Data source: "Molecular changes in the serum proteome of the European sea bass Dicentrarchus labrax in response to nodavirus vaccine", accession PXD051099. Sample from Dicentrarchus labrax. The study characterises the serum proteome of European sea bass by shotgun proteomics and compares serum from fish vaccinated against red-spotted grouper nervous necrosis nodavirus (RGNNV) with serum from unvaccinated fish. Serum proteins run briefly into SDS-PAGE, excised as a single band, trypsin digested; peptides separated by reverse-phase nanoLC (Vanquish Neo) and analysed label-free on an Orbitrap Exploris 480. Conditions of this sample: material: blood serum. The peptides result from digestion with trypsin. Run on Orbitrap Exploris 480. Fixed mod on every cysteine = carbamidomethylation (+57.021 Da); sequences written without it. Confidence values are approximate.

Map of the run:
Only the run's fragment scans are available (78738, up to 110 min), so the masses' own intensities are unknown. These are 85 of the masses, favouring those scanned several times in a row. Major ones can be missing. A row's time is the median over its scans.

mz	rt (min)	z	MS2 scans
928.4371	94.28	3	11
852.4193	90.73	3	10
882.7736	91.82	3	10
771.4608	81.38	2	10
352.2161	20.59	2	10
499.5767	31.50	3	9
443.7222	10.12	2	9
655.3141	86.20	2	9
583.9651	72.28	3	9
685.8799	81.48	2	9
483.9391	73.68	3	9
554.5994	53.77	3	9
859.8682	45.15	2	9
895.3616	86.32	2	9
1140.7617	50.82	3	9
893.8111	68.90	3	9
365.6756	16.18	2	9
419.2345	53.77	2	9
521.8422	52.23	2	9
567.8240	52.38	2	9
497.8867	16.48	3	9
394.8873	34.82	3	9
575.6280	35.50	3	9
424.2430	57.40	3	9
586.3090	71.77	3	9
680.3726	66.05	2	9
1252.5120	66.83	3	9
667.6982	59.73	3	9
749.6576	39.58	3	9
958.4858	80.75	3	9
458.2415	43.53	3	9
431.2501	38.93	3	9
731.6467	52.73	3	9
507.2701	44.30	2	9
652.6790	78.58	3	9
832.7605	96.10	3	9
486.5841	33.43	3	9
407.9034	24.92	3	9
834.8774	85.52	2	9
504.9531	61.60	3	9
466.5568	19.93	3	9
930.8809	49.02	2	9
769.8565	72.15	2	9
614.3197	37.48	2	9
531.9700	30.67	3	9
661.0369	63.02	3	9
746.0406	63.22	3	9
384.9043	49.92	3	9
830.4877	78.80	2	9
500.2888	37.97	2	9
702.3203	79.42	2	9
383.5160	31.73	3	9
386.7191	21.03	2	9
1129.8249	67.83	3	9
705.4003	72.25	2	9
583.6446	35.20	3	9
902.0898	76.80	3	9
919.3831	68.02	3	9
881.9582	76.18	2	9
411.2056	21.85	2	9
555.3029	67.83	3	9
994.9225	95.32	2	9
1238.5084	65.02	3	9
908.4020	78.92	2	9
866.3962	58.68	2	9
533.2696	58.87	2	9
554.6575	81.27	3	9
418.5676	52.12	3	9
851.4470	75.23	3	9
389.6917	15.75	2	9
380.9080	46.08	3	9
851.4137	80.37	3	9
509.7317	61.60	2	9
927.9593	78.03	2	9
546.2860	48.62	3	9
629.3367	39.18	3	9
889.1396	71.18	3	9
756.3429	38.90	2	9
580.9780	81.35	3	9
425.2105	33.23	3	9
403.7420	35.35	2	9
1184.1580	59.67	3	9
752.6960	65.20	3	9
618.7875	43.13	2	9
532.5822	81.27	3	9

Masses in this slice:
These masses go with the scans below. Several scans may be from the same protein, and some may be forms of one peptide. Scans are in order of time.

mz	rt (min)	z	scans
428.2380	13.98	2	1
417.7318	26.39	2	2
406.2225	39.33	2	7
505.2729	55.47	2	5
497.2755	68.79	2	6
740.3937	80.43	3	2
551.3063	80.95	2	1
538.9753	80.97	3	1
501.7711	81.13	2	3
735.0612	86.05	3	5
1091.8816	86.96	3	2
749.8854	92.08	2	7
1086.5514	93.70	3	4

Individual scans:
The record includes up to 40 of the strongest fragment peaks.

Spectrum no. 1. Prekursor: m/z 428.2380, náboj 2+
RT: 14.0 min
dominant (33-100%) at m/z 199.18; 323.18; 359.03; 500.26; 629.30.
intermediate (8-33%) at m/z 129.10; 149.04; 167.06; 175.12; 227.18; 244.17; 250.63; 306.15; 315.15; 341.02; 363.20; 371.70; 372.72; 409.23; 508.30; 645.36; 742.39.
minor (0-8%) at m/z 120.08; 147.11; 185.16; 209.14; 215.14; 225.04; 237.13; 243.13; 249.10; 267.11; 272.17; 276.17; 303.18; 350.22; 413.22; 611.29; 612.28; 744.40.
Explained peaks:
175.12: y1
199.18: a2
215.14: internal LE-CO
227.18: b2
243.13: internal LE
249.10: internal EH-H2O
250.63: y4 2+
267.11: internal EH
276.17: y2
306.15: y5-H2O 2+
315.15: y5 2+
363.20: y3
371.70: y6 2+
500.26: y4
611.29: y5-H2O
629.30: y5
742.39: y6
Peptide: ILEHSTR 0.99
Source protein: Serpin domain-containing protein (LOC127368456, A0A8C4H2Q1)

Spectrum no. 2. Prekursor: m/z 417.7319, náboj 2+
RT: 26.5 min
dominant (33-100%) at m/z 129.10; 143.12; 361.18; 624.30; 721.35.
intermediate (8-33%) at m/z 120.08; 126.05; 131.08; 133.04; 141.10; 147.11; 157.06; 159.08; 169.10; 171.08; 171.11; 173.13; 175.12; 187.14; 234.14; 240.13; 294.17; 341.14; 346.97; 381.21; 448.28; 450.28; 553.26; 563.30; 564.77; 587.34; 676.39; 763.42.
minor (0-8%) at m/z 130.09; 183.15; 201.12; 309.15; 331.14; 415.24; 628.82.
Explained peaks:
129.10: y1-H2O
130.09: y1-NH3
131.08: a2
147.11: y1
159.08: b2
448.28: y4
563.30: y5
676.39: y6
763.42: y7
Peptide: ASLDSTLK 0.99
Source protein: Serpin domain-containing protein (LOC127368456, A0A8C4H2Q1)

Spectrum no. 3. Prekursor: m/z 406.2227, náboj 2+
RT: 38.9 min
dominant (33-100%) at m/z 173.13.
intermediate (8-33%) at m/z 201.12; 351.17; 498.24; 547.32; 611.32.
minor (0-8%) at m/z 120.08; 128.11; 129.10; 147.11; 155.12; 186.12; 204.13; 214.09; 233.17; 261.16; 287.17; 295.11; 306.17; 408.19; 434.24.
Explained peaks:
120.08: F immonium
129.10: y1-H2O
147.11: y1
173.13: a2
186.12: y2-H2O
201.12: b2
204.13: y2
233.17: internal LF-CO
261.16: internal LF
287.17: y3-CH4SO
295.11: internal FM(+15.99)
306.17: y5 2+
351.17: y3
408.19: internal LFM(+15.99)
434.24: y4-CH4SO
498.24: y4
547.32: y5-CH4SO
611.32: y5
Peptide: SILFM(+15.99)GK 0.99
Source protein: Serpin domain-containing protein (LOC127368456, A0A8C4H2Q1)

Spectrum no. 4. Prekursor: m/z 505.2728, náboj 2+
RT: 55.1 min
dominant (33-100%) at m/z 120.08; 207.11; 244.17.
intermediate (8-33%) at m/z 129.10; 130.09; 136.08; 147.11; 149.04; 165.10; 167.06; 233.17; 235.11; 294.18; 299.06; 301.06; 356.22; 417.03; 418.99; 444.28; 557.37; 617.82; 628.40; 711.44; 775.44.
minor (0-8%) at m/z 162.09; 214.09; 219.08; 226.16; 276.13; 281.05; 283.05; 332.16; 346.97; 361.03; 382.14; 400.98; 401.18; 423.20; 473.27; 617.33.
Explained peaks:
120.08: F immonium
129.10: y1-H2O
130.09: y1-NH3
147.11: y1
207.11: a2
219.08: internal M(+15.99)A
226.16: y2-H2O
235.11: b2
244.17: y2
332.16: internal M(+15.99)AL
382.14: b3
444.28: y4
473.27: precursor-CH4SO 2+
557.37: y5
628.40: y6
711.44: y7-CH4SO
775.44: y7
Peptide: SFM(+15.99)ALSLPK 0.99
Source protein: Serpin domain-containing protein (LOC127368456, A0A8C4H2Q1)

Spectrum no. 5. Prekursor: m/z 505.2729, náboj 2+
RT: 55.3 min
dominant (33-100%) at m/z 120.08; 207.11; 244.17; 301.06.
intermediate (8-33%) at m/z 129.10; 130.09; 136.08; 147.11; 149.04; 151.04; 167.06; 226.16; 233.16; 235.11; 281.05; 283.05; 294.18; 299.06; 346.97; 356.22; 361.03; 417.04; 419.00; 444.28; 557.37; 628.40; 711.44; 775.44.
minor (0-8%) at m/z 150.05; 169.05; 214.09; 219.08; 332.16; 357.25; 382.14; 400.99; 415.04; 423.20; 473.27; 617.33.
Same precursor as scan 4 and at about the same time. The peaks in common include scan 4's b2, b3, y1, y2, y4, y5, y6 and y7.
Explained peaks:
120.08: F immonium
129.10: y1-H2O
130.09: y1-NH3
147.11: y1
207.11: a2
219.08: internal M(+15.99)A
226.16: y2-H2O
235.11: b2
244.17: y2
332.16: internal M(+15.99)AL
357.25: y3
382.14: b3
444.28: y4
473.27: precursor-CH4SO 2+
557.37: y5
628.40: y6
711.44: y7-CH4SO
775.44: y7
Peptide: SFM(+15.99)ALSLPK 0.99
Source protein: Serpin domain-containing protein (LOC127368456, A0A8C4H2Q1)

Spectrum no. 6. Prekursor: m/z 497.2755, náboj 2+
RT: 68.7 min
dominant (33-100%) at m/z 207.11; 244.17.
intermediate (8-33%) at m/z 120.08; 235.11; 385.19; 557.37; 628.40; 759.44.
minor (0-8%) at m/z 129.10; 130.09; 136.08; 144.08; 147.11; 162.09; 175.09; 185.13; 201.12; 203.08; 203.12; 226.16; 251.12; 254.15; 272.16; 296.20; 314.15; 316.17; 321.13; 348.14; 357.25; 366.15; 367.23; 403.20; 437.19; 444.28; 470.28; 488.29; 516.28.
Relative to scan 4, this peptide measures about 15.99 Da lighter. Recurring here: that scan's b2, y1, y2, y4, y5 and y6. Shifted by that mass: that scan's b3 to 366.15, y7 to 759.44.
Explained peaks:
120.08: F immonium
129.10: y1-H2O
130.09: y1-NH3
147.11: y1
175.09: internal MA-CO
185.13: internal AL
201.12: internal LS
203.08: internal MA
207.11: a2
226.16: y2-H2O
235.11: b2
244.17: y2
254.15: internal ALS-H2O
272.16: internal ALS
316.17: internal MAL
357.25: y3
366.15: b3
403.20: internal MALS
437.19: b4
444.28: y4
557.37: y5
628.40: y6
759.44: y7
Peptide: SFMALSLPK 0.99
Source protein: Serpin domain-containing protein (LOC127368456, A0A8C4H2Q1)

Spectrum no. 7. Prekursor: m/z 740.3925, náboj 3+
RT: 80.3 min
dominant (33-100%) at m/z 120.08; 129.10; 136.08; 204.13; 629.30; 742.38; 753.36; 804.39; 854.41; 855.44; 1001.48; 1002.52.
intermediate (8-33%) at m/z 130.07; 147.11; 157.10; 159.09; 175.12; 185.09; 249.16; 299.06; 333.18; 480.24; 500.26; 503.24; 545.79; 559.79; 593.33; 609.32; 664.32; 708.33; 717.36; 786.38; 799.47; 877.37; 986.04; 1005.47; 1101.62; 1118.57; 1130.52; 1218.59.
Against scan 1, this peptide measures about 1363.69 Da heavier. Recurring here: that scan's y1, y4, y5 and y6.
Explained peaks:
120.08: F immonium
175.12: y1
185.09: b2-CH4SO
500.26: y4
503.24: b8 2+
559.79: b9 2+
609.32: b10 2+
629.30: y5
742.38: y6
986.04: y16 2+
1002.52: y8
1005.47: b8
1101.62: y9
1118.57: b9
Peptide: TM(+15.99)ELNRPFLVFILEHSTR 0.90
Source protein: Serpin domain-containing protein (LOC127368456, A0A8C4H2Q1)
Probably co-isolated: VKSSEWSPSTEFTCLFEGK (3+, m/z 740.35): y1 147.11, y2 204.13, y3 333.18, y4 480.24, y5 593.33, b6 717.36, y6 753.36, b7 804.39, y7 854.41, y8 1001.48, y9 1130.52

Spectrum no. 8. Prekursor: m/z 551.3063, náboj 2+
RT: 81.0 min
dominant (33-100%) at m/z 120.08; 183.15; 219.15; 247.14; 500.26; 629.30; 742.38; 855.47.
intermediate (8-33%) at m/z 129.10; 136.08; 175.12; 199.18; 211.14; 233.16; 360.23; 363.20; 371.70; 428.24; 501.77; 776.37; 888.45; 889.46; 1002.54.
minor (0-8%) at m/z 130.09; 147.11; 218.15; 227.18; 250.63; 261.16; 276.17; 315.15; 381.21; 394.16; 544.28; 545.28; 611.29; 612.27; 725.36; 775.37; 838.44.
Relative to scan 1, this peptide measures about 246.14 Da heavier. Shared peaks include scan 1's y2, y3, y4, y4 2+, y5, y5 2+, y6 and y6 2+.
Explained peaks:
120.08: F immonium
175.12: y1
199.18: internal IL-CO
219.15: a2
227.18: internal IL
233.16: internal FI-CO
247.14: b2
250.63: y4 2+
261.16: internal FI
276.17: y2
315.15: y5 2+
360.23: b3
363.20: y3
371.70: y6 2+
428.24: y7 2+
500.26: y4
501.77: y8 2+
611.29: y5-H2O
612.27: y5-NH3
629.30: y5
725.36: y6-NH3
742.38: y6
838.44: y7-NH3
855.47: y7
1002.54: y8
Peptide: VFILEHSTR 0.99
Source protein: Serpin domain-containing protein (LOC127368456, A0A8C4H2Q1)

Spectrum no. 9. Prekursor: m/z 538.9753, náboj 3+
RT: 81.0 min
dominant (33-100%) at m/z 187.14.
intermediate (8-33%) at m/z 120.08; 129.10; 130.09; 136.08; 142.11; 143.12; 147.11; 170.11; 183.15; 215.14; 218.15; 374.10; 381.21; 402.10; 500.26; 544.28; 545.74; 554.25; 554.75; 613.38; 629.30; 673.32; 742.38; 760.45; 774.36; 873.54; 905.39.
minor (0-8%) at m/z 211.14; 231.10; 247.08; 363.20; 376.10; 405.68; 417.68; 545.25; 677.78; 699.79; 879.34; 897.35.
Against scan 8, the neutral mass is about 513.31 Da heavier. Shared peaks include scan 8's y3, y4, y5 and y6. Moved by the same mass: that scan's b2 to 760.45 (b6 here), b3 to 873.54 (b7 here).
Explained peaks:
120.08: F immonium
363.20: y3
500.26: y4
613.38: b5
629.30: y5
742.38: y6
760.45: b6
873.54: b7
Peptide: RPFLVFILEHSTR 0.90
Source protein: Serpin domain-containing protein (LOC127368456, A0A8C4H2Q1)

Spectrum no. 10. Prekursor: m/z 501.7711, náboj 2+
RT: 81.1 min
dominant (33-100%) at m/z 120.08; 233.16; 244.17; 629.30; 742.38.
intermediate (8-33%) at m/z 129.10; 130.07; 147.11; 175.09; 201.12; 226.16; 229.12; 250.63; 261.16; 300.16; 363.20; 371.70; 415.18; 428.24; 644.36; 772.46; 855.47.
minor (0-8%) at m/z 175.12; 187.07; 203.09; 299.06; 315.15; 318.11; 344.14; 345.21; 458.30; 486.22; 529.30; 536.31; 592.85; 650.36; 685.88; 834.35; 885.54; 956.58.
Compared with scan 8, the neutral mass is about 99.07 Da lighter. Recurring here: scan 8's y3, y4 2+, y5, y5 2+, y6, y6 2+, y7 and y7 2+. Shifted by that mass: that scan's b3 to 261.16 (b2 here).
Explained peaks:
120.08: F immonium
175.12: y1
233.16: a2
250.63: y4 2+
261.16: b2
315.15: y5 2+
363.20: y3
371.70: y6 2+
428.24: y7 2+
629.30: y5
742.38: y6
855.47: y7
Peptide: FILEHSTR 0.99
Source protein: Serpin domain-containing protein (LOC127368456, A0A8C4H2Q1)

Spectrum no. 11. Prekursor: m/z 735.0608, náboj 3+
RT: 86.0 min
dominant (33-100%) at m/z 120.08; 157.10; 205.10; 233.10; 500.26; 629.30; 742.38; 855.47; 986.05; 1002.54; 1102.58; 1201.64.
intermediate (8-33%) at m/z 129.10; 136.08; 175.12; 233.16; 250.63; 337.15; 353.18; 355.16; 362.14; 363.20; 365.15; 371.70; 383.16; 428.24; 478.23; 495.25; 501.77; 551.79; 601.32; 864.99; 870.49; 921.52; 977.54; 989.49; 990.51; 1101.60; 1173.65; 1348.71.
Relative to scan 7, the neutral mass is about 16.00 Da lighter. The peaks in common include scan 7's y1, y4, y5, y6, y8, y9 and y16 2+. Moved by the same mass, divided by the ion's charge: that scan's b8 to 989.49, b8 2+ to 495.25, b9 to 1102.58, b9 2+ to 551.79, b10 2+ to 601.32.
Explained peaks:
120.08: F immonium
175.12: y1
205.10: a2
233.10: b2
250.63: y4 2+
362.14: b3
363.20: y3
371.70: y6 2+
428.24: y7 2+
495.25: b8 2+
500.26: y4
501.77: y8 2+
551.79: b9 2+
601.32: b10 2+
629.30: y5
742.38: y6
855.47: y7
864.99: y14 2+
921.52: y15 2+
977.54: y16-NH3 2+
986.05: y16 2+
989.49: b8
1002.54: y8
1101.60: y9
1102.58: b9
1173.65: a10
1201.64: b10
1348.71: b11
Peptide: TMELNRPFLVFILEHSTR 0.99
Source protein: Serpin domain-containing protein (LOC127368456, A0A8C4H2Q1)

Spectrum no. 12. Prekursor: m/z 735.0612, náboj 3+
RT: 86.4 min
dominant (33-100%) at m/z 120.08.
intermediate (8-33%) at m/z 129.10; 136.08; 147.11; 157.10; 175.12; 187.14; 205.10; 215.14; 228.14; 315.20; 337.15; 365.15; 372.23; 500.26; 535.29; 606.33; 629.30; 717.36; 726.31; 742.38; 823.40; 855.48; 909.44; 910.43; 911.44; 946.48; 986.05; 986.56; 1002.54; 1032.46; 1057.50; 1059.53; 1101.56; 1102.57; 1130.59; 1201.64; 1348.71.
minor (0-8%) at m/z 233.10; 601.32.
Same precursor as scan 11 and at about the same time. Recurring here: that scan's b10 2+, b11, y1, y4, y5, y6, y8 and y16 2+.
Explained peaks:
120.08: F immonium
175.12: y1
205.10: a2
228.14: internal LN
233.10: b2
500.26: y4
601.32: b10 2+
629.30: y5
742.38: y6
986.05: y16 2+
1002.54: y8
1102.57: b9
1201.64: b10
1348.71: b11
Peptide: TMELNRPFLVFILEHSTR 0.90
Source protein: Serpin domain-containing protein (LOC127368456, A0A8C4H2Q1)

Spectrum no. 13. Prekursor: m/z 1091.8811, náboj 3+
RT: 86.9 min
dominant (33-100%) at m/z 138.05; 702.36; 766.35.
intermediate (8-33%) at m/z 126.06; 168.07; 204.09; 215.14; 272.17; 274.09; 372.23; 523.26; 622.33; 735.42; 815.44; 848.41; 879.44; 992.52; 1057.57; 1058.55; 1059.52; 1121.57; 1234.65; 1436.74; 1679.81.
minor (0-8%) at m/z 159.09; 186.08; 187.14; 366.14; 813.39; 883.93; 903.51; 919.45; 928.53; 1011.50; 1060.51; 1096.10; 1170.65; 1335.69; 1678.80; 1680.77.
Explained peaks:
187.14: internal TL-CO
215.14: internal TL
272.17: y2
523.26: b5
622.33: b6
702.36: y6-CH4SO
735.42: b7
766.35: y6
815.44: y7-CH4SO
848.41: b17 2+
879.44: y7
883.93: b18 2+
903.51: b9-H2O
919.45: b19 2+
992.52: y8
1057.57: y9-CH4SO
1121.57: y9
1170.65: y10-CH4SO
1234.65: y10
1335.69: y11
1436.74: y12
1678.80: b17-NH3
1679.81: b17-NH3 isotope
Peptide: VSHQAVLSVDETGTEAAAATTLELIPYSM(+15.99)PR 0.90
Source protein: Serpin domain-containing protein (LOC127368456, A0A8C4H2Q1)

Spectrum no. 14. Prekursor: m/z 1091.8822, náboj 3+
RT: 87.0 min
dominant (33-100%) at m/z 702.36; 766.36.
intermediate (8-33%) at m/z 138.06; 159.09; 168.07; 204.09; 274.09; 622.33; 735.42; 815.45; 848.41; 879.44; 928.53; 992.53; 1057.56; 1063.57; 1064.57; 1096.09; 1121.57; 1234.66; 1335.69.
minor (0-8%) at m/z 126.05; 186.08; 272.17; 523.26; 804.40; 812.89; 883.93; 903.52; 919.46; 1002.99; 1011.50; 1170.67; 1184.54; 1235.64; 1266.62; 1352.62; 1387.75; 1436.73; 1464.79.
Same precursor as scan 13 and at about the same time. The peaks in common include scan 13's y2, y6, y7, y8, y9, y10, y11 and y12.
Explained peaks:
272.17: y2
523.26: b5
622.33: b6
702.36: y6-CH4SO
735.42: b7
766.36: y6
812.89: b16 2+
815.45: y7-CH4SO
848.41: b17 2+
879.44: y7
883.93: b18 2+
903.52: b9-H2O
919.46: b19 2+
928.53: y8-CH4SO
992.53: y8
1011.50: b21-H2O 2+
1057.56: y9-CH4SO
1121.57: y9
1234.66: y10
1266.62: b12
1335.69: y11
1436.73: y12
Peptide: VSHQAVLSVDETGTEAAAATTLELIPYSM(+15.99)PR 0.99
Source protein: Serpin domain-containing protein (LOC127368456, A0A8C4H2Q1)

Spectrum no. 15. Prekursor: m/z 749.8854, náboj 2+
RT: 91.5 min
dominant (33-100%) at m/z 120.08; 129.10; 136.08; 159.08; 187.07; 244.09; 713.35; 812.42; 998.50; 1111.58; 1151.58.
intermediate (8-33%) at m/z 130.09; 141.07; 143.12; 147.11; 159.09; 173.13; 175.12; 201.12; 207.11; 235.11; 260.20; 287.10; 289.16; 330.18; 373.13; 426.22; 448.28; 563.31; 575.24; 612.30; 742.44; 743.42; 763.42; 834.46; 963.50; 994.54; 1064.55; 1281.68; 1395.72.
Against scan 2, the neutral mass is about 664.31 Da heavier. Recurring here: that scan's y1, y4, y5 and y7.
Explained peaks:
120.08: F immonium
129.10: y1-H2O
130.09: y1-NH3
147.11: y1
207.11: a2
235.11: b2
260.20: y2
330.18: b3-H2O
448.28: y4
563.31: y5
763.42: y7
834.46: y8
963.50: y9
1064.55: y10
1151.58: y11
Peptide: FSISTEASLDSTLK 0.99
Source protein: Serpin domain-containing protein (LOC127368456, A0A8C4H2Q1)
Probably co-isolated: DAGEFGYDNGIIWVTWHNR (3+, m/z 750.68): y1 175.12, b2 187.07, b3 244.09, y2 289.16, b4 373.13, y3 426.22, y4 612.30, y5 713.35, y6 812.42, y7 998.50, y8 1111.58, y10 1281.68, y11 1395.72

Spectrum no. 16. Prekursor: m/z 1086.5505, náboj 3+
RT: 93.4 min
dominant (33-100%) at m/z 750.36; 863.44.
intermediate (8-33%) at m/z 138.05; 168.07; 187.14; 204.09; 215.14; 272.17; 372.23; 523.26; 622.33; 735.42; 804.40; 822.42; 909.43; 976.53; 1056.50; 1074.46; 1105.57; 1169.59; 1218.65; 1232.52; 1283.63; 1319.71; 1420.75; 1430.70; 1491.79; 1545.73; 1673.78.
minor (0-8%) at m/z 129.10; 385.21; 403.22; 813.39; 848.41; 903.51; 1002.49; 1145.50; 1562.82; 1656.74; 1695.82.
Relative to scan 13, the neutral mass is about 15.99 Da lighter. The peaks in common include that scan's b5, b6, b7, b17 2+ and y2. Moved by the same mass: that scan's y6 to 750.36, y7 to 863.44, y8 to 976.53, y9 to 1105.57, y10 to 1218.65.
Explained peaks:
187.14: internal TL-CO
215.14: internal TL
272.17: y2
403.22: y3
523.26: b5
622.33: b6
735.42: b7
750.36: y6
848.41: b17 2+
863.44: y7
903.51: b9-H2O
976.53: y8
1105.57: y9
1218.65: y10
1319.71: y11
1420.75: y12
1491.79: y13
1562.82: y14
1695.82: b17
Peptide: VSHQAVLSVDETGTEAAAATTLELIPYSMPR 0.90
Source protein: Serpin domain-containing protein (LOC127368456, A0A8C4H2Q1)

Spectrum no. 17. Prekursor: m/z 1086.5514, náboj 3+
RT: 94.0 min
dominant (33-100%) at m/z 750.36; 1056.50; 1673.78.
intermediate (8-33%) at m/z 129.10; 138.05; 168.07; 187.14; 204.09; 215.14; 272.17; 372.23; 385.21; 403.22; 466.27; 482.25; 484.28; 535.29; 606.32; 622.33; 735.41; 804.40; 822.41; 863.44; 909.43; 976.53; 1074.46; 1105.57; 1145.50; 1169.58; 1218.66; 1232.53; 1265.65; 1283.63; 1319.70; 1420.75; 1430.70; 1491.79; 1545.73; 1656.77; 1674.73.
The same precursor as scan 16. Recurring here: that scan's y6, y7, y8, y9, y10, y11, y12 and y13.
Explained peaks:
272.17: y2
403.22: y3
622.33: b6
735.41: b7
750.36: y6
863.44: y7
976.53: y8
1105.57: y9
1218.66: y10
1319.70: y11
1420.75: y12
1491.79: y13
Peptide: VSHQAVLSVDETGTEAAAATTLELIPYSMPR 0.90
Source protein: Serpin domain-containing protein (LOC127368456, A0A8C4H2Q1)

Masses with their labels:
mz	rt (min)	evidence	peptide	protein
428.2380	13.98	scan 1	ILEHSTR	Serpin domain-containing protein (A0A8C4H2Q1)
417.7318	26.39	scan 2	ASLDSTLK	Serpin domain-containing protein (A0A8C4H2Q1)
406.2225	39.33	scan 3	SILFM(+15.99)GK	Serpin domain-containing protein (A0A8C4H2Q1)
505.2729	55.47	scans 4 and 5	SFM(+15.99)ALSLPK	Serpin domain-containing protein (A0A8C4H2Q1)
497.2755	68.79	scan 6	SFMALSLPK	Serpin domain-containing protein (A0A8C4H2Q1)
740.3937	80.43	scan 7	TM(+15.99)ELNRPFLVFILEHSTR	Serpin domain-containing protein (A0A8C4H2Q1)
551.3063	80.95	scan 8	VFILEHSTR	Serpin domain-containing protein (A0A8C4H2Q1)
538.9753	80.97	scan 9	RPFLVFILEHSTR	Serpin domain-containing protein (A0A8C4H2Q1)
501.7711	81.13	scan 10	FILEHSTR	Serpin domain-containing protein (A0A8C4H2Q1)
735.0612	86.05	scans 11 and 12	TMELNRPFLVFILEHSTR	Serpin domain-containing protein (A0A8C4H2Q1)
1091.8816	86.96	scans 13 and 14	VSHQAVLSVDETGTEAAAATTLELIPYSM(+15.99)PR	Serpin domain-containing protein (A0A8C4H2Q1)
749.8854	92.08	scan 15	FSISTEASLDSTLK	Serpin domain-containing protein (A0A8C4H2Q1)
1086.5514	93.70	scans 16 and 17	VSHQAVLSVDETGTEAAAATTLELIPYSMPR	Serpin domain-containing protein (A0A8C4H2Q1)

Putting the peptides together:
- Scans 1, 2, 3, 4, 5, 6, 7, 8, 9, 10, 11, 12, 13, 14, 15, 16 and 17: 10 peptides of Serpin domain-containing protein (LOC127368456, A0A8C4H2Q1). These scans cover residues 299-321 and 349-404 of its 411 residues.